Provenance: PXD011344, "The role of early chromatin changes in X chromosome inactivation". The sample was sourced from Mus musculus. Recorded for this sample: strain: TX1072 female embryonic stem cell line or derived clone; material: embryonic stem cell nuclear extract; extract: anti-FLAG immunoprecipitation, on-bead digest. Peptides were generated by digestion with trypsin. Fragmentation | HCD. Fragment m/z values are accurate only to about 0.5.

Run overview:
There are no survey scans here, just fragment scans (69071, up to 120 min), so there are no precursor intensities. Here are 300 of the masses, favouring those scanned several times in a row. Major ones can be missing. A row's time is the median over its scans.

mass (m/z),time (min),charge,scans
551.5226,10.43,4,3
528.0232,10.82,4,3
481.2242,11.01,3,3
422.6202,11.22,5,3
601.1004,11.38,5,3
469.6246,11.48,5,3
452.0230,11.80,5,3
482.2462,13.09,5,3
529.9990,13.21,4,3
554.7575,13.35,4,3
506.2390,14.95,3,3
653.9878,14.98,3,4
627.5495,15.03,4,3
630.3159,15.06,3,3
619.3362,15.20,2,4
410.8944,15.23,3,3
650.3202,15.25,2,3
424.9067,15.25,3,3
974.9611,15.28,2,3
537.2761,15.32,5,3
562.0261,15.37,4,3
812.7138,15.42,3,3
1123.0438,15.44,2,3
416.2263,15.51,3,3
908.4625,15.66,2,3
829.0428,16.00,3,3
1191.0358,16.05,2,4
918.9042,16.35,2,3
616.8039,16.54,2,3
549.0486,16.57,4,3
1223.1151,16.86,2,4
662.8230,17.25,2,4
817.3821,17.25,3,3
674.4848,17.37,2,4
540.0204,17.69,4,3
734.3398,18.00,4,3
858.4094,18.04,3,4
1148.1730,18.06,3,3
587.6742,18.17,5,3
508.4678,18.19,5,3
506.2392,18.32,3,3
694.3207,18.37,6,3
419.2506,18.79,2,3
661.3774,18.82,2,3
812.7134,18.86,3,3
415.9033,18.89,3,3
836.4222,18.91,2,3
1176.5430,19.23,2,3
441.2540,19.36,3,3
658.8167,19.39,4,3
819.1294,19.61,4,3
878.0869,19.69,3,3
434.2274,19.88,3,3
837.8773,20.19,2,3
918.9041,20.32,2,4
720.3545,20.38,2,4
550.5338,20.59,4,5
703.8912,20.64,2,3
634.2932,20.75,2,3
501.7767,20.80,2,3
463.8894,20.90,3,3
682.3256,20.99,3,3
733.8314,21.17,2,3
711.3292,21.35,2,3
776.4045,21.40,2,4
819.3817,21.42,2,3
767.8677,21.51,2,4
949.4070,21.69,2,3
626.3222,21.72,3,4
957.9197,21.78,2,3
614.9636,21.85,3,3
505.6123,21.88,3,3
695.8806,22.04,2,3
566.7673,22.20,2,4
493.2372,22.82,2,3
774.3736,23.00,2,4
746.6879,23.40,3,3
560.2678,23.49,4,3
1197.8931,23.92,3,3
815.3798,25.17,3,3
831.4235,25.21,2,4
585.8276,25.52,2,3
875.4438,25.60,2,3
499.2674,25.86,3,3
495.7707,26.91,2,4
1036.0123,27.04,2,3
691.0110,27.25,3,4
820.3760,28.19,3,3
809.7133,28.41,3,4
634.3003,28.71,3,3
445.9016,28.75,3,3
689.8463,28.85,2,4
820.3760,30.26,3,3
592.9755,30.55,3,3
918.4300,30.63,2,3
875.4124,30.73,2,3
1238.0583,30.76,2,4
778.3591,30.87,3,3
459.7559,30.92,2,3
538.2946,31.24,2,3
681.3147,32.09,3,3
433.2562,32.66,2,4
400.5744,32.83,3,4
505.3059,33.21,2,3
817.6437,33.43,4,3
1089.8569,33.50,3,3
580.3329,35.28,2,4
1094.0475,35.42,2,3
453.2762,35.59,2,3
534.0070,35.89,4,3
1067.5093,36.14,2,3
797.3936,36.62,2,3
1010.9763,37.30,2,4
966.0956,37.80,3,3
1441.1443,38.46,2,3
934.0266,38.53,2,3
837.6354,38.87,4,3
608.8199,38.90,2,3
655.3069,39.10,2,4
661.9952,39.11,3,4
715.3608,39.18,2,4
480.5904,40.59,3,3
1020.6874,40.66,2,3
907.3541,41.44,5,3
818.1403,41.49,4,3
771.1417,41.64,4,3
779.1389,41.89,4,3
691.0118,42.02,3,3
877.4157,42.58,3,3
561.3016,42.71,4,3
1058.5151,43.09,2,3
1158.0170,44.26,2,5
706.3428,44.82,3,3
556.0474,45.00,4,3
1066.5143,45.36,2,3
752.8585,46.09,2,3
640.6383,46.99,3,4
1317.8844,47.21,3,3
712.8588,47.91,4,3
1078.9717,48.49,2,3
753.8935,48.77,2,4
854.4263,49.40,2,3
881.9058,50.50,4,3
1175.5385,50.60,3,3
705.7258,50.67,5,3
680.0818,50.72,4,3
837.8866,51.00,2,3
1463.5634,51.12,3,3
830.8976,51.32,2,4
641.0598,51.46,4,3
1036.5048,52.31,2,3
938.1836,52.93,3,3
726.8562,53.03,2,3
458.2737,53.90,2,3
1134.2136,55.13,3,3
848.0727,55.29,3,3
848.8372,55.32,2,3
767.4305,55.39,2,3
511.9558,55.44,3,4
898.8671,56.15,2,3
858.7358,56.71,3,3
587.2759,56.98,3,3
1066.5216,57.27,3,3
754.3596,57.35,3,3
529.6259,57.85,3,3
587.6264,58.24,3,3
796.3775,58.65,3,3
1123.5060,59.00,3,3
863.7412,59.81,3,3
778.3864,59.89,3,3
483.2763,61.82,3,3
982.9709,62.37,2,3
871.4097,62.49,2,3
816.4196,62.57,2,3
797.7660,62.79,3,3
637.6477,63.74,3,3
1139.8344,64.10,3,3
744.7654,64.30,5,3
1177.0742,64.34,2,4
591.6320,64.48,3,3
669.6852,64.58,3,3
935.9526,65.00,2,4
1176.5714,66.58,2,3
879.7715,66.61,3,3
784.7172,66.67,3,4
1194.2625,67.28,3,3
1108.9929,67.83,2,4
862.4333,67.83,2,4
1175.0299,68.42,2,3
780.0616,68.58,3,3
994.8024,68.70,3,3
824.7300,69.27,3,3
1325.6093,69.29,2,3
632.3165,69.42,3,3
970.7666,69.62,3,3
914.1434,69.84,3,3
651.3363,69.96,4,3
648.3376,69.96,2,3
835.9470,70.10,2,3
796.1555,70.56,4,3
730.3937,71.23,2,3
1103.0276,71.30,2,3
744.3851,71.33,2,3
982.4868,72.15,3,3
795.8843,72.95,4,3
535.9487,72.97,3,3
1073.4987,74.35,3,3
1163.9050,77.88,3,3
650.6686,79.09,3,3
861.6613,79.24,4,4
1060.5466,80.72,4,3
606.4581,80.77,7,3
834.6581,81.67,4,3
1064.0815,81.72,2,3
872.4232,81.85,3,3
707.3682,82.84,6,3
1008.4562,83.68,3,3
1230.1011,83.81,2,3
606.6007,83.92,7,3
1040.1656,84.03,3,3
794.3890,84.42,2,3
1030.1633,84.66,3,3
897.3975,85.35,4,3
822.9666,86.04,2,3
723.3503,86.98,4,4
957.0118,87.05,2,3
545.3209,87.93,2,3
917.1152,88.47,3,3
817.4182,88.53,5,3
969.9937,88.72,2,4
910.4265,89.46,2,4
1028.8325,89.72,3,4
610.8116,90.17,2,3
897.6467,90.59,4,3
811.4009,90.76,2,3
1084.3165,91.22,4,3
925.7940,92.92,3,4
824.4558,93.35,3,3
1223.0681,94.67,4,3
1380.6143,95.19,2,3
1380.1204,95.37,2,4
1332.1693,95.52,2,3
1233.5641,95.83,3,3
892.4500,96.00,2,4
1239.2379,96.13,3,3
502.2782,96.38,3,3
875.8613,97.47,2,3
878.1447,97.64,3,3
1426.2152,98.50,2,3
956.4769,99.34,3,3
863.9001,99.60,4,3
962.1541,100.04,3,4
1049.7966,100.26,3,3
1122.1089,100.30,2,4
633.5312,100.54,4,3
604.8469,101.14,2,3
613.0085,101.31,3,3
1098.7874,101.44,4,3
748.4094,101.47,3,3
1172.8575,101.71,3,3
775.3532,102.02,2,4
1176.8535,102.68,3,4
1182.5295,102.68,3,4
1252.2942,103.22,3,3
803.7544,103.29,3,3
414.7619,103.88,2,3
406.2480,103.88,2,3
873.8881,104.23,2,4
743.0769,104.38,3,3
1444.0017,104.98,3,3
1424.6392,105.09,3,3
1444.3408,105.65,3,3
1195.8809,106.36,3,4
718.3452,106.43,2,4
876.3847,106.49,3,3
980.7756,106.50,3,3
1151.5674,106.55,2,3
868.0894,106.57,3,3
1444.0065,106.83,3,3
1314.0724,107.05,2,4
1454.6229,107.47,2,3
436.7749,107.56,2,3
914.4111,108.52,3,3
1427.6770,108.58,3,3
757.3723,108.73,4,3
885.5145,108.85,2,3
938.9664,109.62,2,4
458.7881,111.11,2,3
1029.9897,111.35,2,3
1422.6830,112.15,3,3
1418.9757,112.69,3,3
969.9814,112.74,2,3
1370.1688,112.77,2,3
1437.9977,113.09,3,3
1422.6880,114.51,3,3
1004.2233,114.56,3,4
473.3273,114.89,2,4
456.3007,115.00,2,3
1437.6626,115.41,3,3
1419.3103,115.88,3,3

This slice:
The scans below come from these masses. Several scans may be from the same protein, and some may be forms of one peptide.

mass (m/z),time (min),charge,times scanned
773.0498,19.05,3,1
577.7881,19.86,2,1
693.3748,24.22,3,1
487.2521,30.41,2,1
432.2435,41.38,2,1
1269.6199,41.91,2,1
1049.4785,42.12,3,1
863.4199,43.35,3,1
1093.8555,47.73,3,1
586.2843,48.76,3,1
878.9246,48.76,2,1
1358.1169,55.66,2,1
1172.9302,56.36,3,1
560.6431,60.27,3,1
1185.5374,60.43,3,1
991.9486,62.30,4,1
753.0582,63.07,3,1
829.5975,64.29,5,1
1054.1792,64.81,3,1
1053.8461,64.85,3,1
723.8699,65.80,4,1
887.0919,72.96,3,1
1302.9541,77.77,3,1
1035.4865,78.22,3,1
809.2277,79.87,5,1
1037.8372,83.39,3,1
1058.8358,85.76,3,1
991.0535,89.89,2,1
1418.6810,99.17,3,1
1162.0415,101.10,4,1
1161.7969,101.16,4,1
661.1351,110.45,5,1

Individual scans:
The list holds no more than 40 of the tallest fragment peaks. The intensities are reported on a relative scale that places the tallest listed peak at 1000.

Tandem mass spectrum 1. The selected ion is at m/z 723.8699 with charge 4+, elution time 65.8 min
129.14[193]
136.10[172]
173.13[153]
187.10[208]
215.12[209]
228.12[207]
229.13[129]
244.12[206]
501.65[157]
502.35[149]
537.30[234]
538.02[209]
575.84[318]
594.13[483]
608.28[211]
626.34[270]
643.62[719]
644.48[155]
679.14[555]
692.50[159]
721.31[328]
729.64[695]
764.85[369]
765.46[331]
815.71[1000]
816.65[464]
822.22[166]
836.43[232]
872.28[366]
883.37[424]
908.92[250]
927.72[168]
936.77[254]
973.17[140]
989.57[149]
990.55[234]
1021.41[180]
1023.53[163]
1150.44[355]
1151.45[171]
Matched peaks: 537.30 (y(9)++), 594.13 (y(10)++), 643.62 (y(11)++), 679.14 (y(12)++), 729.64 (y(13)++), 764.85 (y(14)++), 815.71 (y(15)++), 872.28 (y(16)++), 936.77 (y(17)++), 626.34 (b(6)), 836.43 (b(8)), 1021.41 (b(10)), 1150.44 (b(11)), 575.84 (b(11)++), 927.72 (y(17)-H2O++), 608.28 (b(6)-H2O), 1151.45 (b(11) iso1)
Proposed peptide: HMDGGQID[-18.0106]GQEITATAVLAPWPRPPPR, about even / HMD[-18.0106]GGQIDGQEITATAVLAPWPRPPPR, less likely / HMDGGQIDGQE[-18.0106]ITATAVLAPWPRPPPR, less likely
The doubt is over which residue is modified.
From: RNA-binding protein with serine-rich domain 1 (Rnps1, Q99M28)

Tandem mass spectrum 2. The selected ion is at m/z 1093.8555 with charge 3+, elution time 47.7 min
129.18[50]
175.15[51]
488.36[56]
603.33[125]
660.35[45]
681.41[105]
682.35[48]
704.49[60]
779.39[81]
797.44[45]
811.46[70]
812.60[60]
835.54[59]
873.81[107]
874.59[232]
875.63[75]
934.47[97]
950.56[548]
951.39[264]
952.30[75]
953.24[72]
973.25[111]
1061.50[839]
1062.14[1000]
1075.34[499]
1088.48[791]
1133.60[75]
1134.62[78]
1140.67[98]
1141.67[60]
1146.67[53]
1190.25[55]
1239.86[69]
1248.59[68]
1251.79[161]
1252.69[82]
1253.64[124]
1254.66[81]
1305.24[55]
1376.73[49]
Matched peaks: 175.15 (y(1)), 603.33 (y(5)), 704.49 (y(6)), 874.59 (y(8)), 1133.60 (y(11)), 1248.59 (y(12)), 660.35 (y(18)+++), 779.39 (b(6)), 950.56 (b(17)++), 681.41 (b(6)-H3PO4), 835.54 (b(8)-H3PO4), 973.25 (b(9)-NH3), 1075.34 (b(20)-H3PO4++), 1239.86 (b(24)-H3PO4++), 1061.50 (prec-H3PO4+++), 682.35 (b(6)-H3PO4 iso1), 875.63 (y(8) iso1)
Proposed peptide: VQVERS[+79.9663]PGGTPLNNKENMDTGTGLTPVMTR, about even / VQVERSPGGT[+79.9663]PLNNKENMDTGTGLTPVMTR, less likely
The doubt is over which residue is modified.
From: Proline-rich protein 11 (Prr11, Q8BHE0), if the peptide is right

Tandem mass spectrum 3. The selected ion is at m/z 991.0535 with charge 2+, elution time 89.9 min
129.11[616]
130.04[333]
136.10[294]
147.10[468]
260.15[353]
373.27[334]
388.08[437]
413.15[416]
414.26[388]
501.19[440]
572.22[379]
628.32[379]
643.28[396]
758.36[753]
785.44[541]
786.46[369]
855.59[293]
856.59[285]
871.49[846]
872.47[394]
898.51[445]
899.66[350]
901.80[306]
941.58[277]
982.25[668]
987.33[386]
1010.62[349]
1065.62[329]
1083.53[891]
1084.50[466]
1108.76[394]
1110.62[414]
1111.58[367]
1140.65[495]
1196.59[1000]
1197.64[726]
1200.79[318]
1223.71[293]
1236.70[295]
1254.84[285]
Matched peaks: 147.10 (y(1)), 260.15 (y(2)), 373.27 (y(3)), 785.44 (y(7)), 898.51 (y(8)), 1110.62 (y(10)), 1223.71 (y(11)), 643.28 (b(6)), 758.36 (b(7)), 871.49 (b(8)), 1083.53 (b(10)), 1196.59 (b(11)), 129.11 (y(1)-H2O), 982.25 (prec-H2O++), 872.47 (b(8) iso1), 1084.50 (b(10) iso1), 1111.58 (y(10) iso1), 1197.64 (b(11) iso1)
Proposed peptide: GTSQRLDLPDLPLSDLLK, highly likely
From: Cytospin-B (Specc1, Q5SXY1)

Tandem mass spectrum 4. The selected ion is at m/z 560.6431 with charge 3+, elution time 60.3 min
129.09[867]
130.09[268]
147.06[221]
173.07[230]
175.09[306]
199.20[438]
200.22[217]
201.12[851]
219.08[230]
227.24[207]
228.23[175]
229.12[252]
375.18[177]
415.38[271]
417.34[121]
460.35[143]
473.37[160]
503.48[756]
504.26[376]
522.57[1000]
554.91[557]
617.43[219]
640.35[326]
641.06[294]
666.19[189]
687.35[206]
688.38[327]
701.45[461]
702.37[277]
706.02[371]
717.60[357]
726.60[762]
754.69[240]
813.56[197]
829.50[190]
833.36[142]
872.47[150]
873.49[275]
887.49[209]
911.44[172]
Matched peaks: 147.06 (y(1)), 473.37 (y(4)), 701.45 (y(6)), 829.50 (y(7)), 415.38 (y(7)++), 640.35 (y(11)++), 706.02 (y(12)++), 754.69 (y(13)++), 503.48 (y(13)+++), 522.57 (y(14)+++), 173.07 (b(2)), 129.09 (y(1)-H2O), 229.12 (y(2)-NH3), 833.36 (b(8)-H2O), 417.34 (b(8)-H2O++), 554.91 (prec-H2O+++), 702.37 (y(6) iso1)
Proposed peptide: DGPMHITVKDLLNVK, almost certain
From: Proline-rich protein 11 (Prr11, Q8BHE0)

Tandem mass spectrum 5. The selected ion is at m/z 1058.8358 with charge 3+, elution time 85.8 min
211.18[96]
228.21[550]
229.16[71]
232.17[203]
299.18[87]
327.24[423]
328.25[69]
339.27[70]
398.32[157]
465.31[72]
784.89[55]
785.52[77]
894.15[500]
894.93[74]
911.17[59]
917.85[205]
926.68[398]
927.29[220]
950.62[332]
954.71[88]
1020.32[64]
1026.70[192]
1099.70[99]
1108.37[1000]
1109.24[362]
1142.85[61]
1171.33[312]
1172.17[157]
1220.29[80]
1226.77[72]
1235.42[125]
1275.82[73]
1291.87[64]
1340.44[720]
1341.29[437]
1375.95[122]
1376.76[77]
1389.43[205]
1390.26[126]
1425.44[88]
Matched peaks: no assignments
Proposed peptide: no confident match

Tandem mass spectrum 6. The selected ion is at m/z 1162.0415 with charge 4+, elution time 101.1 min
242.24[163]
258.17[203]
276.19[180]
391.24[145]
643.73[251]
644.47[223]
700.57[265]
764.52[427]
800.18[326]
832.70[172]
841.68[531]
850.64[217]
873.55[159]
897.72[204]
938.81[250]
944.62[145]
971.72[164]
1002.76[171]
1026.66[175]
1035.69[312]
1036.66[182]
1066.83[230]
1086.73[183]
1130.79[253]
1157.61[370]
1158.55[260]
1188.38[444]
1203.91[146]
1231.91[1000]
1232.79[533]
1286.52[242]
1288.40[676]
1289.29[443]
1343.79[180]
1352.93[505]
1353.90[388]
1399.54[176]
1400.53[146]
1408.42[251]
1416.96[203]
Matched peaks: 276.19 (y(2)), 391.24 (y(3)), 873.55 (y(15)++), 1188.38 (y(20)++), 1231.91 (y(21)++), 1288.40 (y(22)++), 1352.93 (y(23)++), 1416.96 (y(24)++), 1286.52 (b(11)), 643.73 (b(11)++), 1399.54 (b(12)), 700.57 (b(12)++), 764.52 (b(13)++), 800.18 (b(14)++), 850.64 (b(15)++), 1035.69 (b(18)++), 258.17 (y(2)-H2O), 1408.42 (y(24)-H2O++), 1400.53 (b(12) iso1)
Proposed peptide: MEENQHSTAEELQATLQELSDQQQMVQELTAEN[+0.9840]EKLVDEK, about even / MEENQHSTAEELQATLQELSDQQQMVQ[+0.9840]ELTAENEKLVDEK, less likely / MEENQHSTAEELQATLQELSDQQ[+0.9840]QMVQELTAENEKLVDEK, less likely / MEENQHSTAEELQATLQELSDQQQ[+0.9840]MVQELTAENEKLVDEK, less likely
The doubt is over which residue is modified.
From: Cytospin-B (Specc1, Q5SXY1), if the peptide is right

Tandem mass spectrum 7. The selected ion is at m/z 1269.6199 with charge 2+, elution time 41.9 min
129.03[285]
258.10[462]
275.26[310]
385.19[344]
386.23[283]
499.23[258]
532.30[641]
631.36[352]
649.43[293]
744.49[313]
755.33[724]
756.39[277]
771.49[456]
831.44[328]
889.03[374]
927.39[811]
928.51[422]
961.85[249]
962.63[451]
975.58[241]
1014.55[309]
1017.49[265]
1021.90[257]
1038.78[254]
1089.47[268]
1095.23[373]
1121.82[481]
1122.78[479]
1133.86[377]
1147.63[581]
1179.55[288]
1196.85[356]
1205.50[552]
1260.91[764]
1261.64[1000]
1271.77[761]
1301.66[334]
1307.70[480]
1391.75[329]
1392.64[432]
Matched peaks: 275.26 (y(2)), 532.30 (y(4)), 631.36 (y(5)), 744.49 (y(6)), 831.44 (y(7)), 1147.63 (y(11)), 258.10 (b(3)), 927.39 (b(9)), 1391.75 (b(13)), 129.03 (y(1)-H2O), 385.19 (y(3)-H2O), 1017.49 (y(19)-H2O++ or y(19)-NH3++), 1260.91 (prec-H2O++), 928.51 (b(9) iso1)
Proposed peptide: VSATERPADFTTDASSASLVEQQK, highly likely
From: Death-inducer obliterator 1 (Dido1, Q8C9B9)

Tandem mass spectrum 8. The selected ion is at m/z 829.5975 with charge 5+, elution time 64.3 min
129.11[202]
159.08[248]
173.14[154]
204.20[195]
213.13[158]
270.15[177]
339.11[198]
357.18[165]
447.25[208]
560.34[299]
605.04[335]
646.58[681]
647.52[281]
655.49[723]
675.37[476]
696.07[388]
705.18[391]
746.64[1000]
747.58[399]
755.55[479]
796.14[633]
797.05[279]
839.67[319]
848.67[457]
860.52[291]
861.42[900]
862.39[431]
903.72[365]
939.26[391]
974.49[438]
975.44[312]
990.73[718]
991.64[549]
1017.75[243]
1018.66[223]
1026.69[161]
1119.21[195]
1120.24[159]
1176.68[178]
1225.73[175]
Matched peaks: 204.20 (y(2)), 447.25 (y(4)), 560.34 (y(5)), 675.37 (y(6)), 861.42 (y(7)), 974.49 (y(8)), 903.72 (y(17)++), 939.26 (y(18)++), 1119.21 (y(22)++), 746.64 (y(22)+++), 605.04 (b(11)++), 655.49 (b(12)++), 705.18 (b(13)++), 755.55 (b(14)++), 848.67 (b(16)++), 1026.69 (b(20)++), 129.11 (y(1)-H2O), 1017.75 (b(20)-H2O++ or y(30)+++), 1176.68 (y(10) or y(23)++), 159.08 (imm. W), 862.39 (y(7) iso1), 975.44 (y(8) iso1)
Proposed peptide: TNHIGHTGYLNTVTVSPDGSLCASGGKDGQAMLWDLNEGK, highly likely
From: Small ribosomal subunit protein RACK1 (Rack1, P68040)

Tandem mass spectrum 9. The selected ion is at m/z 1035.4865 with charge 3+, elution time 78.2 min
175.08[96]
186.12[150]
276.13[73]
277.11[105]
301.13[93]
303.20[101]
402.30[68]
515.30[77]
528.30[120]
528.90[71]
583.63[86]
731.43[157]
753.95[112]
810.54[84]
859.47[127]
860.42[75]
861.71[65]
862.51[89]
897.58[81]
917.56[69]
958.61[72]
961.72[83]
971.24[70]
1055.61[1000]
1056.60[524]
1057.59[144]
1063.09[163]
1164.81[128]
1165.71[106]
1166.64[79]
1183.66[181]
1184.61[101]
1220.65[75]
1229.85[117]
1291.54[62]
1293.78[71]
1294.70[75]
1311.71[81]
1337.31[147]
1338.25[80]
Matched peaks: 175.08 (y(1)), 303.20 (y(2)), 402.30 (y(3)), 515.30 (y(4)), 731.43 (y(6)), 859.47 (y(7)), 958.61 (y(8)), 1055.61 (y(9)), 528.30 (y(9)++), 1183.66 (y(10)), 1311.71 (y(11)), 277.11 (b(2)), 917.56 (b(7)), 1220.65 (b(10)), 1291.54 (b(11)), 753.95 (b(13)++), 810.54 (b(14)++), 861.71 (b(15)++), 897.58 (b(16)++), 961.72 (b(17)++), 1293.78 (y(11)-H2O), 1294.70 (y(11)-NH3), 860.42 (y(7) iso1), 1056.60 (y(9) iso1), 1184.61 (y(10) iso1)
Proposed peptide: FEFQPHMGDMASQLCAQQPVQSELVQR, almost certain
From: SLIT-ROBO Rho GTPase-activating protein 2 (Srgap2, Q91Z67)

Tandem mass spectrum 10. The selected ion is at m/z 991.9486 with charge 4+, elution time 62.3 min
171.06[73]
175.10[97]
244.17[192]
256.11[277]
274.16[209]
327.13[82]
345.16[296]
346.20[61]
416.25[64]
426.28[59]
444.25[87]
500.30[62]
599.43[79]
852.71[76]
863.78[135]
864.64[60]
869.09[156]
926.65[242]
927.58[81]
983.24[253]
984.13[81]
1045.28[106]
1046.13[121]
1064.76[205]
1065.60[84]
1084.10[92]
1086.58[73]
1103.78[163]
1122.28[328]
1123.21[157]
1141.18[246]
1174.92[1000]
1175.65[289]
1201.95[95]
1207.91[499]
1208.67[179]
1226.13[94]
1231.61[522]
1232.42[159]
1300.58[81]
Matched peaks: 244.17 (y(2)), 500.30 (y(4)), 599.43 (y(5)), 1086.58 (y(9)), 869.09 (y(15)++), 926.65 (y(16)++), 1064.76 (y(18)++), 1122.28 (y(19)++), 1084.10 (y(28)+++), 1141.18 (y(30)+++), 1174.92 (y(31)+++), 1207.91 (y(32)+++), 1231.61 (y(33)+++), 175.10 (b(2)), 274.16 (b(3)), 345.16 (b(4)), 444.25 (b(5)), 256.11 (b(3)-H2O), 327.13 (b(4)-H2O), 426.28 (b(5)-H2O), 416.25 (a(5))
Proposed peptide: SSVAVTNGGVEHDLDQIDYIDSCTTEEEENDVKQPK, highly likely
From: DISP complex protein LRCH3 (Lrch3, Q8BVU0)

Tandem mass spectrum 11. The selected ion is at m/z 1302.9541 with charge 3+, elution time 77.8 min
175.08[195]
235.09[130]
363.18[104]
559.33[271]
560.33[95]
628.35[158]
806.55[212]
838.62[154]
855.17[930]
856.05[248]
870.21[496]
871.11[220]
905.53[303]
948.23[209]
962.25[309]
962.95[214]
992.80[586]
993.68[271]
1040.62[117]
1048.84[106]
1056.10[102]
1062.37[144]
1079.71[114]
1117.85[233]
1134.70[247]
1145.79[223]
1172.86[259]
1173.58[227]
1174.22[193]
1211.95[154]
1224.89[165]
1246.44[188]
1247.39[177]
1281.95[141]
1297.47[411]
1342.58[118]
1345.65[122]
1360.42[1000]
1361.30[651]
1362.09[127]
Matched peaks: 175.08 (y(1)), 559.33 (y(5)), 1246.44 (y(11)), 1345.65 (y(12)), 992.80 (y(17)++), 1048.84 (y(18)++), 1173.58 (y(30)+++), 1211.95 (y(31)+++), 962.25 (b(17)++), 1079.71 (b(19)++), 1224.89 (b(21)++), 1281.95 (b(22)++), 855.17 (b(22)+++), 560.33 (y(5) iso1), 1247.39 (y(11) iso1)
Proposed peptide: ASDDWWEGRHN[+0.9840]GIDGLIPHQYIVVQDTEDGVVER, less likely / ASDDWWEGRHNGIDGLIPHQYIVVQDTEDGVVER isolated at M+1, less likely / ASDDWWEGRHNGIDGLIPHQ[+0.9840]YIVVQDTEDGVVER, less likely
From: SLIT-ROBO Rho GTPase-activating protein 2 (Srgap2, Q91Z67), if the peptide is right

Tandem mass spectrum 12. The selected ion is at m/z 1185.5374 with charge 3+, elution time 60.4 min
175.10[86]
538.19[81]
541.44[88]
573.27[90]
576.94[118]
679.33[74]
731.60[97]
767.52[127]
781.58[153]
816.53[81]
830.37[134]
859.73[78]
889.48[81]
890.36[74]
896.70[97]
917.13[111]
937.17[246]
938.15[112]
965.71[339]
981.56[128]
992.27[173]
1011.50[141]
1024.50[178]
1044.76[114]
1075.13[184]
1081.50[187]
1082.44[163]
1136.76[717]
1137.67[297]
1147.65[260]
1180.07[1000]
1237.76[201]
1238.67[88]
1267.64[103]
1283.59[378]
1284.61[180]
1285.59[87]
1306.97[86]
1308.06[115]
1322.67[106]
Matched peaks: 175.10 (y(1)), 538.19 (y(4)), 1024.50 (y(8)), 1081.50 (y(9)), 1267.64 (y(11)), 767.52 (y(13)++), 859.73 (y(15)++), 937.17 (y(17)++), 965.71 (y(18)++), 1044.76 (y(20)++), 1136.76 (y(22)++), 573.27 (b(4)), 830.37 (b(7)), 1283.59 (b(12)), 1011.50 (b(21)++), 1180.07 (b(24)++), 1237.76 (b(25)++), 541.44 (y(9)++ or b(10)-H2O++), 1082.44 (y(9) iso1), 1284.61 (b(12) iso1)
Proposed peptide: DRWDEAGPATALPSSAGPGQGHEADGQWATSEFR, highly likely
From: Death-inducer obliterator 1 (Dido1, Q8C9B9)

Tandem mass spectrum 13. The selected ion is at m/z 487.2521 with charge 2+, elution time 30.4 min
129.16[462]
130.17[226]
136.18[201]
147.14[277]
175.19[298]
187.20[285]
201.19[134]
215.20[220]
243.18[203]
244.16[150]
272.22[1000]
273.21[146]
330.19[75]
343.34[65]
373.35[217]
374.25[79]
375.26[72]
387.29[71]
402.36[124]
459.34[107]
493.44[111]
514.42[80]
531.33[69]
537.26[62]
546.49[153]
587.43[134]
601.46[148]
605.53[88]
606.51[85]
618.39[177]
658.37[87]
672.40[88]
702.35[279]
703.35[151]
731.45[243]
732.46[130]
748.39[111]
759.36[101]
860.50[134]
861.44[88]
Matched peaks: 147.14 (y(1)), 387.29 (y(3)), 618.39 (y(5)), 731.45 (y(6)), 243.18 (b(2)), 459.34 (b(4)), 587.43 (b(5)), 129.16 (y(1)-H2O), 672.40 (b(6)-H2O), 215.20 (a(2)), 732.46 (y(6) iso1)
Proposed peptide: EIICKCHK, highly likely
From: Trafficking protein particle complex subunit 11 (Trappc11, B2RXC1)

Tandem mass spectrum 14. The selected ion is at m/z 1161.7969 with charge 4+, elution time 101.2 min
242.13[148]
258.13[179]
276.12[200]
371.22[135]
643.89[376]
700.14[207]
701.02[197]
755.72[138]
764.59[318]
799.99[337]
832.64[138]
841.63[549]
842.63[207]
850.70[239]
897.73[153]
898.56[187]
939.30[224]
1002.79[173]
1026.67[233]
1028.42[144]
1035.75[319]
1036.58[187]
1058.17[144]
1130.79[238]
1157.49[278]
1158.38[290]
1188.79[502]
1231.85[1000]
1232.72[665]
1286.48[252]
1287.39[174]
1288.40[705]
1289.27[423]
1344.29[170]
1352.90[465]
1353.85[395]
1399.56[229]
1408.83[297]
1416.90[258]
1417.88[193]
Matched peaks: 276.12 (y(2)), 1002.79 (y(17)++), 1130.79 (y(19)++), 1231.85 (y(21)++), 1288.40 (y(22)++), 1352.90 (y(23)++), 1416.90 (y(24)++), 1028.42 (b(9)), 1286.48 (b(11)), 643.89 (b(11)++), 1399.56 (b(12)), 700.14 (b(12)++), 764.59 (b(13)++), 799.99 (b(14)++), 850.70 (b(15)++), 1035.75 (b(18)++), 258.13 (y(2)-H2O), 939.30 (b(8)-H2O), 1287.39 (b(11) iso1)
Proposed peptide: MEENQHSTAEELQATLQELSDQQQMVQELTAENEKLVDEK, highly likely
From: Cytospin-B (Specc1, Q5SXY1)

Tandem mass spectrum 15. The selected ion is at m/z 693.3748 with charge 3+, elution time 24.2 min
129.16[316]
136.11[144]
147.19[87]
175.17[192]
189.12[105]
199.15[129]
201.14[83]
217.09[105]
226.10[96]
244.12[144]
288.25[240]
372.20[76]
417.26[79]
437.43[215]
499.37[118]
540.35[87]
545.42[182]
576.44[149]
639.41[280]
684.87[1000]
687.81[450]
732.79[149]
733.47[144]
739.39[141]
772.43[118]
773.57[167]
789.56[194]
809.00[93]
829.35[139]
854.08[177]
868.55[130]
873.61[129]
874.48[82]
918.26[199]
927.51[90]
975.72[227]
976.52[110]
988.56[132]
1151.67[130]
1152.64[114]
Matched peaks: 175.17 (y(1)), 288.25 (y(2)), 417.26 (y(3)), 545.42 (y(4)), 772.43 (y(6)), 873.61 (y(7)), 437.43 (y(7)++), 988.56 (y(8)), 1151.67 (y(9)), 576.44 (y(9)++), 732.79 (y(12)++), 789.56 (y(13)++), 854.08 (y(14)++), 918.26 (y(15)++), 975.72 (y(16)++), 244.12 (b(2)), 372.20 (b(3)), 927.51 (b(8)), 226.10 (b(2)-H2O), 687.81 (prec-H2O+++), 136.11 (imm. Y), 874.48 (y(7) iso1), 1152.64 (y(9) iso1)
Proposed peptide: KDKEIIAEYDTQVKEIR, almost certain
From: SLIT-ROBO Rho GTPase-activating protein 2 (Srgap2, Q91Z67)

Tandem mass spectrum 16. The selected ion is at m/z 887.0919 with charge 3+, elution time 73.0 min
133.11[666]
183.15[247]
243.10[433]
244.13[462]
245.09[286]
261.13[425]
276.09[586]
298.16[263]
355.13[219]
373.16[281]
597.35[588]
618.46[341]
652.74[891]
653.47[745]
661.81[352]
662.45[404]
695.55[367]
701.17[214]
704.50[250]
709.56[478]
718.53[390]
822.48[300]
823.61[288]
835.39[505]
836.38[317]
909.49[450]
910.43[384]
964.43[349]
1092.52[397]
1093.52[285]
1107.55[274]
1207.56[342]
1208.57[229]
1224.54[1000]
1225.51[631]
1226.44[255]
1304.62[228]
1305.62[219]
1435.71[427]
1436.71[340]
Matched peaks: 133.11 (y(1)), 261.13 (y(2)), 1224.54 (y(11)), 276.09 (b(2)), 597.35 (b(5)), 822.48 (b(7)), 909.49 (b(8)), 1107.55 (b(10)), 618.46 (b(11)++), 661.81 (b(12)++), 1435.71 (b(13)), 718.53 (b(13)++), 243.10 (y(2)-H2O), 373.16 (y(3)-NH3), 1304.62 (b(12)-H2O), 709.56 (b(13)-H2O++), 1225.51 (y(11) iso1), 1305.62 (b(12)-H2O iso1), 1436.71 (b(13) iso1)
Proposed peptide: FQLAHPQSPTQSLPLSTSSFDEQN, almost certain
From: Proline-rich protein 11 (Prr11, Q8BHE0)

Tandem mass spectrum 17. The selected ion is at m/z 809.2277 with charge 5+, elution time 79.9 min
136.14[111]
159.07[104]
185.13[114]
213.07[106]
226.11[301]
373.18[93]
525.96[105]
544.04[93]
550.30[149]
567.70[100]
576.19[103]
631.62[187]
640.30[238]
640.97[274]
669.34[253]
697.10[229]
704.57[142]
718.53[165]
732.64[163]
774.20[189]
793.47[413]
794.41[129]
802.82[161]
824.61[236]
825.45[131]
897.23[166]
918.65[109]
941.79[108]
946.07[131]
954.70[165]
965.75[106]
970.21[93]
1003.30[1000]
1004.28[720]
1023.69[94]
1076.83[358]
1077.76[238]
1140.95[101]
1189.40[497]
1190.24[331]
Matched peaks: 897.23 (y(15)++), 954.70 (y(16)++), 1003.30 (y(17)++), 1076.83 (y(18)++), 1140.95 (y(19)++), 1189.40 (y(20)++), 793.47 (y(20)+++), 525.96 (b(10)++), 640.30 (b(12)++), 697.10 (b(13)++), 732.64 (b(14)++), 946.07 (b(18)++), 576.19 (b(6)-H2O or b(11)++), 718.53 (y(12)++ or y(18)+++)
Proposed peptide: GTLKGHNGWVTQIATTPQFPDMILSASRDKTIIMWK, highly likely
From: Small ribosomal subunit protein RACK1 (Rack1, P68040)

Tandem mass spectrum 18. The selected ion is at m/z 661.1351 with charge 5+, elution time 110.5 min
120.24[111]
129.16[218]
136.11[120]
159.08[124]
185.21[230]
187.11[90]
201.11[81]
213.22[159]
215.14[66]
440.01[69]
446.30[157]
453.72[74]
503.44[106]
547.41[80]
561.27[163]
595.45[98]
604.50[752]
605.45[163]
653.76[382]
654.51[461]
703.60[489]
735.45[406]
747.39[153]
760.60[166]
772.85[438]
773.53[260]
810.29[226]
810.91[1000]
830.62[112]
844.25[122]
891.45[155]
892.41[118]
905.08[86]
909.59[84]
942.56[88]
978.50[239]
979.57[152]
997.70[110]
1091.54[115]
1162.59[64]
Matched peaks: 446.30 (y(4)), 561.27 (y(5)), 747.39 (y(6)), 891.45 (y(8)), 978.50 (y(9)), 1091.54 (y(10)), 185.21 (b(2)), 453.72 (b(8)++), 503.44 (b(9)++), 604.50 (b(11)++), 653.76 (b(12)++), 703.60 (b(13)++), 120.24 (imm. F), 159.08 (imm. W), 979.57 (y(9) iso1)
Proposed peptide: ALRGHSHFVSDVVISSDGQFALSGSWDGTLR, highly likely
From: Small ribosomal subunit protein RACK1 (Rack1, P68040)

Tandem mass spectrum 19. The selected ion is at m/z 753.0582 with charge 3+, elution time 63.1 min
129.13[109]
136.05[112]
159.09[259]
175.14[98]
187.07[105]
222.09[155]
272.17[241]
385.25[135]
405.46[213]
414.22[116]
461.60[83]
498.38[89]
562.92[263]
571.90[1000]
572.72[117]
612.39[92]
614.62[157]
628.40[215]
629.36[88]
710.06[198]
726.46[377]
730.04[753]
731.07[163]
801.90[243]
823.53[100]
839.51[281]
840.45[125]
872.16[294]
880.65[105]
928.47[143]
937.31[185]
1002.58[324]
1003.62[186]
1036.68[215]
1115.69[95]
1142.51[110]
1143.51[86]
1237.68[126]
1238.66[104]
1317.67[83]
Matched peaks: 175.14 (y(1)), 272.17 (y(2)), 385.25 (y(3)), 498.38 (y(4)), 612.39 (y(5)), 726.46 (y(6)), 839.51 (y(7)), 1002.58 (y(8)), 1115.69 (y(9)), 1317.67 (y(11)), 187.07 (b(3)++), 414.22 (b(7)++), 1142.51 (b(10)), 571.90 (b(10)++), 628.40 (b(11)++), 823.53 (b(14)++), 880.65 (b(15)++), 937.31 (b(16)++), 562.92 (b(10)-H2O++), 710.06 (b(12)++ or y(18)+++), 136.05 (imm. Y), 840.45 (y(7) iso1), 1003.62 (y(8) iso1), 1143.51 (b(10) iso1)
Proposed peptide: ESRDHTTLSDIYLNNIIPR, almost certain
From: SLIT-ROBO Rho GTPase-activating protein 2 (Srgap2, Q91Z67)

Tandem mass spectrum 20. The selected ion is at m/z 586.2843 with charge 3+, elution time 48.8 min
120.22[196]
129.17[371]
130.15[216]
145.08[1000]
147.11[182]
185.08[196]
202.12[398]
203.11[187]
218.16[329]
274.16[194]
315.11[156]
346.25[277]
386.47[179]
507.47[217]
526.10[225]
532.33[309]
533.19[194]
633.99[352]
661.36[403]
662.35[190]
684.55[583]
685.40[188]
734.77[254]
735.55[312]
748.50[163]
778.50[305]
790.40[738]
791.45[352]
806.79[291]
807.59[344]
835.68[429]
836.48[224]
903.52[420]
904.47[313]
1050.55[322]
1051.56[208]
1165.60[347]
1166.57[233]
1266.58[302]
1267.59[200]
Matched peaks: 147.11 (y(1)), 218.16 (y(2)), 346.25 (y(3)), 532.33 (y(4)), 661.36 (y(5)), 790.40 (y(6)), 903.52 (y(7)), 1050.55 (y(8)), 526.10 (y(8)++), 1165.60 (y(9)), 1266.58 (y(10)), 633.99 (y(10)++), 684.55 (y(11)++), 734.77 (y(12)++), 778.50 (y(13)++), 806.79 (y(14)++), 835.68 (y(15)++), 145.08 (b(2)), 202.12 (b(3)), 129.17 (y(1)-H2O), 185.08 (b(3)-NH3), 120.22 (imm. F), 662.35 (y(5) iso1), 791.45 (y(6) iso1), 904.47 (y(7) iso1), 1051.56 (y(8) iso1), 1166.57 (y(9) iso1), 1267.59 (y(10) iso1)
Proposed peptide: SGGSTTTDFLEEWKAK, almost certain
From: PRKC apoptosis WT1 regulator protein (Pawr, Q925B0)

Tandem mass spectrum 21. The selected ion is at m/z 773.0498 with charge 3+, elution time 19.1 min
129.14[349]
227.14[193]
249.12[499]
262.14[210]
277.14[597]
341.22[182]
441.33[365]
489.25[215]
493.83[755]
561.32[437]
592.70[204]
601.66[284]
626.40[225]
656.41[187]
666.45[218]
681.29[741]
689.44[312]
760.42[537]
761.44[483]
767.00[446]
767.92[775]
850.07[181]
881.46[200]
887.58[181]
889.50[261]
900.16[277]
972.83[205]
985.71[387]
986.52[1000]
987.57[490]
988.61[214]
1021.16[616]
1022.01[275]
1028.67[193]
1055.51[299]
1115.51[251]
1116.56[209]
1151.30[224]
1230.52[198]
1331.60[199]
Matched peaks: 262.14 (y(2)), 561.32 (y(5)), 689.44 (y(6)), 760.42 (y(7)), 889.50 (y(8)), 986.52 (y(9)), 493.83 (y(9)++), 1115.51 (y(10)), 1230.52 (y(11)), 985.71 (y(18)++), 1021.16 (y(19)++), 681.29 (y(19)+++), 277.14 (b(2)), 601.66 (b(11)++), 1331.60 (b(12)), 666.45 (b(12)++), 1028.67 (b(19)++), 249.12 (a(2)), 767.00 (prec-H2O+++), 987.57 (y(9) iso1), 1116.56 (y(10) iso1)
Proposed peptide: FEAGSKEKPLDEPEAQGLESR, almost certain
From: Death-inducer obliterator 1 (Dido1, Q8C9B9)

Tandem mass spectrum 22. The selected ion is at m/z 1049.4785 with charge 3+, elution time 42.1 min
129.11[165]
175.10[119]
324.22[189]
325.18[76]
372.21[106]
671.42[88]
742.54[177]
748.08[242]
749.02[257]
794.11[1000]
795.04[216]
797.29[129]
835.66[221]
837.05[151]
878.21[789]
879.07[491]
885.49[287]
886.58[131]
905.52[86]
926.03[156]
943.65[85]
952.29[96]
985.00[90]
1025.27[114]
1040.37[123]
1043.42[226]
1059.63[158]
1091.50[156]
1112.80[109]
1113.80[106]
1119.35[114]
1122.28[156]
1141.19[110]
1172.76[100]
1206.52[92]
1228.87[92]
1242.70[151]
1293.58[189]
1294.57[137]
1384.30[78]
Matched peaks: 175.10 (y(1)), 1091.50 (y(9)), 1206.52 (y(10)), 1293.58 (y(11)), 794.11 (y(14)++), 1025.27 (y(18)++), 671.42 (b(6)), 885.49 (b(8)), 1384.30 (b(25)-H2O++), 1043.42 (prec-H2O+++), 886.58 (b(8) iso1), 1294.57 (y(11) iso1)
Proposed peptide: NTTKPETIPDMEDSPPVSDSEEQQESVR isolated at M+1, highly likely
From: Death-inducer obliterator 1 (Dido1, Q8C9B9)

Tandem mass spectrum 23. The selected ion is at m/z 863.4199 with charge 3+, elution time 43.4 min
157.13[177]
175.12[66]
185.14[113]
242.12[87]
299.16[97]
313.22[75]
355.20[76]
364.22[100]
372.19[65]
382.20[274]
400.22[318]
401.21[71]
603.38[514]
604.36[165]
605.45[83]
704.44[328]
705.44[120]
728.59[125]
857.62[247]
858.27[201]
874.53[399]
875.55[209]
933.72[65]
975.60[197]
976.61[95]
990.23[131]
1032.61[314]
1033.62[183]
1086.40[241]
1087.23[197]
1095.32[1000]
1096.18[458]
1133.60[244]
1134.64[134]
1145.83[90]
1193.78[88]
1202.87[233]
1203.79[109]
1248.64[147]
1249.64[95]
Matched peaks: 175.12 (y(1)), 603.38 (y(5)), 704.44 (y(6)), 874.53 (y(8)), 975.60 (y(9)), 1032.61 (y(10)), 1133.60 (y(11)), 1248.64 (y(12)), 990.23 (y(18)++), 1095.32 (y(20)++), 1145.83 (y(21)++), 1202.87 (y(23)++), 185.14 (b(2)), 242.12 (b(3)), 299.16 (b(4)), 400.22 (b(5)), 728.59 (b(14)++), 858.27 (b(17)++), 1193.78 (y(23)-H2O++), 382.20 (b(5)-H2O), 372.19 (a(5)), 157.13 (a(2) or y(1)-H2O), 401.21 (b(5) iso1), 604.36 (y(5) iso1), 705.44 (y(6) iso1), 875.55 (y(8) iso1), 976.61 (y(9) iso1), 1033.62 (y(10) iso1), 1134.64 (y(11) iso1), 1249.64 (y(12) iso1)
Proposed peptide: SPGGTPLNNKENMDTGTGLTPVMTR, almost certain
From: Proline-rich protein 11 (Prr11, Q8BHE0)

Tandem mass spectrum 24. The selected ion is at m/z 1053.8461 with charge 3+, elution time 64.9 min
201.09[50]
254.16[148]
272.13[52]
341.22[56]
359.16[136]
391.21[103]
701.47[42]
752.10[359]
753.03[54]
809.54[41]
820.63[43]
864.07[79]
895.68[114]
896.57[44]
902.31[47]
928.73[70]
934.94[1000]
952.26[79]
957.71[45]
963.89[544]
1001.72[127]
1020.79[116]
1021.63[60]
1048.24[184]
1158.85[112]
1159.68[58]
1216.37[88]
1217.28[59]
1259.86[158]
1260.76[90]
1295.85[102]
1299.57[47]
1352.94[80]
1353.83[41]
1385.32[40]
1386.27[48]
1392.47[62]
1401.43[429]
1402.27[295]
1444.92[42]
Matched peaks: 391.21 (y(3)), 701.47 (y(13)++), 752.10 (y(14)++), 809.54 (y(15)++), 895.68 (y(17)++), 952.26 (y(18)++), 1020.79 (y(19)++), 1158.85 (y(21)++), 1216.37 (y(22)++), 1259.86 (y(23)++), 1352.94 (y(25)++), 934.94 (y(26)+++), 1444.92 (y(27)++), 272.13 (b(3)), 359.16 (b(4)), 1385.32 (b(27)++), 254.16 (b(3)-H2O), 341.22 (b(4)-H2O), 1401.43 (y(13) or y(26)++)
Proposed peptide: ASLSPDASDFEHITADTPSRPLSATSNPFK, almost certain
From: Cytospin-B (Specc1, Q5SXY1)

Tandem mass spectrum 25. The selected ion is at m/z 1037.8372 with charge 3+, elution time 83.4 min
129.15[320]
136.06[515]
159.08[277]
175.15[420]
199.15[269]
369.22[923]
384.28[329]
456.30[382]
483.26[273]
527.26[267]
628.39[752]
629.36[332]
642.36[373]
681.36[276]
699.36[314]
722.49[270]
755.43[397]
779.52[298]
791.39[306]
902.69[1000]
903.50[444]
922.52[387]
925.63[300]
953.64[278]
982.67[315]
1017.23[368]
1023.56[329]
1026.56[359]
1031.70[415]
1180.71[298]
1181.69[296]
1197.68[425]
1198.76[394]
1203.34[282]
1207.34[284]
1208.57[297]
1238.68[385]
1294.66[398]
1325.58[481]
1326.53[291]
Matched peaks: 175.15 (y(1)), 369.22 (y(3)), 456.30 (y(4)), 527.26 (y(5)), 642.36 (y(6)), 755.43 (y(7)), 902.69 (y(8)), 1180.71 (y(10)), 1294.66 (y(11)), 1207.34 (y(21)++), 199.15 (b(2)), 384.28 (b(4)), 483.26 (b(5)), 699.36 (b(7)), 925.63 (b(9)), 1026.56 (b(10)), 681.36 (b(7)-H2O), 779.52 (b(8)-NH3), 136.06 (imm. Y), 903.50 (y(8) iso1)
Proposed peptide: VVANVSEPETQYSVLNSNDYFIDASPPR, almost certain
From: Lysine-rich nucleolar protein 1 (Knop1, Q9Z2Q2)

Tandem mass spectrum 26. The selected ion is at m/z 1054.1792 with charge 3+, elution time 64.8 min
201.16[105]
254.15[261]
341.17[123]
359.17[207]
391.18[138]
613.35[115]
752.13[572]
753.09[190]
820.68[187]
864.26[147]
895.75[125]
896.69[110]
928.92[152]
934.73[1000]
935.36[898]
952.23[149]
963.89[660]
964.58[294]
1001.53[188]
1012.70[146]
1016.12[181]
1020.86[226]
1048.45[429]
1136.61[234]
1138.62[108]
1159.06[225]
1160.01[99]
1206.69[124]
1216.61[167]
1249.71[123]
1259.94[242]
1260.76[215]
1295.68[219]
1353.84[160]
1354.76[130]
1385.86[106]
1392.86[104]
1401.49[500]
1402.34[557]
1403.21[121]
Matched peaks: 391.18 (y(3)), 1020.86 (y(19)++), 1159.06 (y(21)++), 1216.61 (y(22)++), 1259.94 (y(23)++), 1295.68 (y(24)++), 864.26 (y(24)+++), 1401.49 (y(26)++), 934.73 (y(26)+++), 963.89 (y(27)+++), 1001.53 (y(28)+++), 359.17 (b(4)), 1385.86 (b(27)++), 1392.86 (y(26)-H2O++), 341.17 (b(4)-H2O), 1048.45 (prec-H2O+++)
Proposed peptide: ASLSPDASDFEHITADTPSRPLSATSN[+0.9840]PFK, less likely
From: Cytospin-B (Specc1, Q5SXY1), if the peptide is right

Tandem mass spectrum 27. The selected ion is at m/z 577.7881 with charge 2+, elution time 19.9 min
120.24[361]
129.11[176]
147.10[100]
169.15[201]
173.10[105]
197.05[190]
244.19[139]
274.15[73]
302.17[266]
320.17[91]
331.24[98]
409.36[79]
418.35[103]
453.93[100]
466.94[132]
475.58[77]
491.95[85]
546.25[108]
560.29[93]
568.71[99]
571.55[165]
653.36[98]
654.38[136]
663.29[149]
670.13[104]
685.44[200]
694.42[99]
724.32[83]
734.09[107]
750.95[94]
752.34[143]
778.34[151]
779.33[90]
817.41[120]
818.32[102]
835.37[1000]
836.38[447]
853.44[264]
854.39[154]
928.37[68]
Matched peaks: 302.17 (y(3)), 653.36 (b(6)), 752.34 (b(7)), 853.44 (b(8)), 475.58 (b(9)++), 835.37 (b(8)-H2O), 568.71 (prec-H2O++), 836.38 (b(8)-H2O iso1), 854.39 (b(8) iso1)
Proposed peptide: ELHSGEVTPVS, almost certain
From: Isoform 2 of Dystrobrevin beta (Dtnb, O70585-2)

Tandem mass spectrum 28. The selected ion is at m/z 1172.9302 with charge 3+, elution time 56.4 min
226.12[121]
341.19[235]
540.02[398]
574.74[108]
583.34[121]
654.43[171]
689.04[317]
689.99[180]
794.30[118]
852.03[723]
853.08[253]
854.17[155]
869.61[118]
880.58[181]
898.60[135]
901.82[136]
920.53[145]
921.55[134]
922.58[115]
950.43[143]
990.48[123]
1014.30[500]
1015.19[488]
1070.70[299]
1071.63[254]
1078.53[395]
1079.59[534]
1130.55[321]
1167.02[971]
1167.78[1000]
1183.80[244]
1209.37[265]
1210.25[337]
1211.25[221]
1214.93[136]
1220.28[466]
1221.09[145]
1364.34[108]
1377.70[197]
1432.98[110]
Matched peaks: 341.19 (y(3)), 1078.53 (y(9)), 540.02 (y(9)++), 1014.30 (y(17)++), 1070.70 (y(18)++), 226.12 (b(2)), 583.34 (b(5)), 654.43 (b(6)), 574.74 (b(11)++), 689.04 (b(13)++), 794.30 (b(15)++), 1432.98 (b(26)-H2O++), 901.82 (b(17)++ or y(15)++), 1167.02 (prec-H2O+++)
Proposed peptide: KPGYHAPVALLNDIPQSTEQYDPFAEHRPPK isolated at M+1, more likely than not / KPGYHAPVALLN[+0.9840]DIPQSTEQYDPFAEHRPPK, less likely
From: Splicing factor 3B subunit 1 (Sf3b1, Q99NB9)

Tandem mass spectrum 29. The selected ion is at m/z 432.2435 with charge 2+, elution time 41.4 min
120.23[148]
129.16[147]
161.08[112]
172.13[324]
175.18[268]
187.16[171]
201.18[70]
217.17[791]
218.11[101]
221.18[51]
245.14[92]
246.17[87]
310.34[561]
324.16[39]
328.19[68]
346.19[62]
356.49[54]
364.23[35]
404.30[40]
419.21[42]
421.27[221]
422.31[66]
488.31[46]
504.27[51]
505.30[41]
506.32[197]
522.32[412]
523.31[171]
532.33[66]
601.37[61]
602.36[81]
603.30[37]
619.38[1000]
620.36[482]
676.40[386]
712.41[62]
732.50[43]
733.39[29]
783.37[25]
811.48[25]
Matched peaks: 175.18 (y(1)), 421.27 (y(3)), 522.32 (y(4)), 619.38 (y(5)), 310.34 (y(5)++), 732.50 (y(6)), 245.14 (b(2)), 404.30 (y(3)-NH3), 504.27 (y(4)-H2O), 601.37 (y(5)-H2O), 602.36 (y(5)-NH3), 324.16 (b(3)-H2O), 217.17 (a(2)), 120.23 (imm. F), 422.31 (y(3) iso1), 523.31 (y(4) iso1), 603.30 (y(5)-NH3 iso1), 620.36 (y(5) iso1)
Proposed peptide: MLPTFVR, highly likely
From: Hexokinase-2 (Hk2, O08528) (or a close relative)

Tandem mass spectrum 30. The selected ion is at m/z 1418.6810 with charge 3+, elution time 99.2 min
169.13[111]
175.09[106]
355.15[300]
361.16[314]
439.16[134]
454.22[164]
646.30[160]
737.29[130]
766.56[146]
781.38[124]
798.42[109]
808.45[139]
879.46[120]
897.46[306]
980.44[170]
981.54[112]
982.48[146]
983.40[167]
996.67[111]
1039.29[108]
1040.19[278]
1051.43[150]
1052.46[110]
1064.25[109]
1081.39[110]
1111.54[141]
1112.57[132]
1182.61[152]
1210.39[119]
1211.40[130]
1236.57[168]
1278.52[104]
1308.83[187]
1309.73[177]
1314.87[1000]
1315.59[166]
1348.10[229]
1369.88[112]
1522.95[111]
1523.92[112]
Matched peaks: 175.09 (y(1)), 361.16 (y(3)), 646.30 (y(6)), 1236.57 (y(11)), 766.56 (y(14)++), 1308.83 (y(24)++), 1522.95 (y(28)++), 781.38 (b(8)), 1111.54 (b(11)), 454.22 (a(5)), 1182.61 (a(12)), 983.40 (b(10) or y(27)+++)
Proposed peptide: VDVPAADLSDQVPDTDSETRIILQGSPVVQM[+15.9949]AEDAVDGER, highly likely
From: Complement C3 (C3, P01027)

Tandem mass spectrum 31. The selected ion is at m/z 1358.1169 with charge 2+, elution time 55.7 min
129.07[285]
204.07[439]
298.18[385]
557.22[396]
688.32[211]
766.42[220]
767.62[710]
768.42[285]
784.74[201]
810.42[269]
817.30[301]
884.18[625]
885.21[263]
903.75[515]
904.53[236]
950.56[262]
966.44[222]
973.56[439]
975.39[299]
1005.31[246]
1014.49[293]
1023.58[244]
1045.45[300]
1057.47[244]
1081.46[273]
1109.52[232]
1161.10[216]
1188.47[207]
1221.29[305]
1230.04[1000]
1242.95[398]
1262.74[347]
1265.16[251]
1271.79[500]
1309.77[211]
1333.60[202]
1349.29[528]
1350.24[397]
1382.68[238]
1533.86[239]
Matched peaks: 204.07 (y(2)), 688.32 (y(6)), 817.30 (y(7)), 1045.45 (y(9)), 973.56 (y(18)++), 1081.46 (y(20)++), 1230.04 (y(23)++), 1023.58 (b(10)), 129.07 (y(1)-H2O), 557.22 (y(5)-NH3), 810.42 (b(8)-NH3), 1005.31 (b(10)-H2O), 1349.29 (prec-H2O++)
Proposed peptide: QEPEASQGPVSQSETDDIENQLEGK, highly likely
From: Death-inducer obliterator 1 (Dido1, Q8C9B9)

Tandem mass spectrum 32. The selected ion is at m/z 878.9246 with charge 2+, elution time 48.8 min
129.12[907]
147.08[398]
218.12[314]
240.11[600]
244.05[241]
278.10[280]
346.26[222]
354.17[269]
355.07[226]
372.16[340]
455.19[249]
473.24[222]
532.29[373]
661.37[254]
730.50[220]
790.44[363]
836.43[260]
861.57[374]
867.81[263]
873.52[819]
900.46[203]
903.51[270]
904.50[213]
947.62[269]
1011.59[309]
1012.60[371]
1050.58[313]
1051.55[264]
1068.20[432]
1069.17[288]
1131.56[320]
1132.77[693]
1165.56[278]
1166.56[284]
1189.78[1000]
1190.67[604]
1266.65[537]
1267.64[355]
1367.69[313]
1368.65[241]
Same neutral mass as scan 20, in a different charge state and at about the same time. Shared peaks include scan 20's y(3), y(4), y(5), y(6), y(7), y(8), y(9) and y(10).
Matched peaks: 147.08 (y(1)), 218.12 (y(2)), 346.26 (y(3)), 532.29 (y(4)), 661.37 (y(5)), 790.44 (y(6)), 903.51 (y(7)), 1050.58 (y(8)), 1165.56 (y(9)), 1266.65 (y(10)), 1367.69 (y(11)), 129.12 (y(1)-H2O), 372.16 (b(5)-H2O), 473.24 (b(6)-H2O), 836.43 (b(9)-H2O), 1051.55 (y(8) iso1), 1267.64 (y(10) iso1), 1368.65 (y(11) iso1)
Proposed peptide: SGGSTTTDFLEEWKAK, almost certain
From: PRKC apoptosis WT1 regulator protein (Pawr, Q925B0)

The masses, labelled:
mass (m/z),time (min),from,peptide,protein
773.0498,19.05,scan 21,FEAGSKEKPLDEPEAQGLESR,Dido1
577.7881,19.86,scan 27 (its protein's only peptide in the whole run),ELHSGEVTPVS,Dtnb (rests on one peptide)
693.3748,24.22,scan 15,KDKEIIAEYDTQVKEIR,Srgap2
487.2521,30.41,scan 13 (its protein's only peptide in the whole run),EIICKCHK,Trappc11 (rests on one peptide)
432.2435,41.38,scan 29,MLPTFVR,Hk2 (or a close relative)
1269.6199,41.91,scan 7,VSATERPADFTTDASSASLVEQQK,Dido1
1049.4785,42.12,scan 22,NTTKPETIPDMEDSPPVSDSEEQQESVR isolated at M+1,Dido1
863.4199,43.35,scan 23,SPGGTPLNNKENMDTGTGLTPVMTR,Prr11
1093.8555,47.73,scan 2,VQVERS[+79.9663]PGGTPLNNKENMDTGTGLTPVMTR (uncertain),"Prr11, if the peptide is right"
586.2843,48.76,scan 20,SGGSTTTDFLEEWKAK,Pawr
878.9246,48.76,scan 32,SGGSTTTDFLEEWKAK,Pawr
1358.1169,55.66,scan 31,QEPEASQGPVSQSETDDIENQLEGK,Dido1
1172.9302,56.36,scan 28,KPGYHAPVALLNDIPQSTEQYDPFAEHRPPK isolated at M+1 (modification uncertain),Sf3b1
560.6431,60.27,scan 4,DGPMHITVKDLLNVK,Prr11
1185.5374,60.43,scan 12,DRWDEAGPATALPSSAGPGQGHEADGQWATSEFR,Dido1
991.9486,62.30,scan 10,SSVAVTNGGVEHDLDQIDYIDSCTTEEEENDVKQPK,Lrch3
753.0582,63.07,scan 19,ESRDHTTLSDIYLNNIIPR,Srgap2
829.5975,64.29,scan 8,TNHIGHTGYLNTVTVSPDGSLCASGGKDGQAMLWDLNEGK,Rack1
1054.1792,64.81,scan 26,ASLSPDASDFEHITADTPSRPLSATSN[+0.9840]PFK (only a guess),"Specc1, if the peptide is right"
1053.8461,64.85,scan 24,ASLSPDASDFEHITADTPSRPLSATSNPFK,Specc1
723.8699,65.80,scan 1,HMDGGQID[-18.0106]GQEITATAVLAPWPRPPPR (site uncertain),Rnps1
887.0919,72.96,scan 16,FQLAHPQSPTQSLPLSTSSFDEQN,Prr11
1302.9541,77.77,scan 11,ASDDWWEGRHN[+0.9840]GIDGLIPHQYIVVQDTEDGVVER (only a guess),"Srgap2, if the peptide is right"
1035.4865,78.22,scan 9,FEFQPHMGDMASQLCAQQPVQSELVQR,Srgap2
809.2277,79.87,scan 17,GTLKGHNGWVTQIATTPQFPDMILSASRDKTIIMWK,Rack1
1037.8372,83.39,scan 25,VVANVSEPETQYSVLNSNDYFIDASPPR,Knop1
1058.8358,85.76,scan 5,unassigned,-
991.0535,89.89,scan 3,GTSQRLDLPDLPLSDLLK,Specc1
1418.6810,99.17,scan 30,VDVPAADLSDQVPDTDSETRIILQGSPVVQM[+15.9949]AEDAVDGER,C3
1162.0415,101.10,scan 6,MEENQHSTAEELQATLQELSDQQQMVQELTAEN[+0.9840]EKLVDEK (only a guess),"Specc1, if the peptide is right"
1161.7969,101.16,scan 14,MEENQHSTAEELQATLQELSDQQQMVQELTAENEKLVDEK,Specc1
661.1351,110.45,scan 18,ALRGHSHFVSDVVISSDGQFALSGSWDGTLR,Rack1

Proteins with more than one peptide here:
- Scans 3, 14 and 24: 3 peptides of Cytospin-B (Specc1, Q5SXY1). These scans cover residues 321-350, 379-418 and 880-897 of its 1067 residues. Scans 6 and 26 may belong here too.
- Scans 4, 16 and 23: 3 peptides of Proline-rich protein 11 (Prr11, Q8BHE0). These scans cover residues 229-243, 315-339 and 345-368 of its 368 residues. Scan 2 may belong here too.
- Scans 7, 12, 21, 22 and 31: 5 peptides of Death-inducer obliterator 1 (Dido1, Q8C9B9). These scans cover residues 214-238, 789-816, 1446-1469, 2050-2083 and 2103-2123 of its 2256 residues.
- Scans 8, 17 and 18: 3 peptides of Small ribosomal subunit protein RACK1 (Rack1, P68040). These scans cover residues 9-44, 58-88 and 186-225 of its 317 residues.
- Scans 9, 15 and 19: 3 peptides of SLIT-ROBO Rho GTPase-activating protein 2 (Srgap2, Q91Z67). These scans cover residues 9-25, 109-127 and 343-369 of its 1071 residues. Scan 11 may belong here too.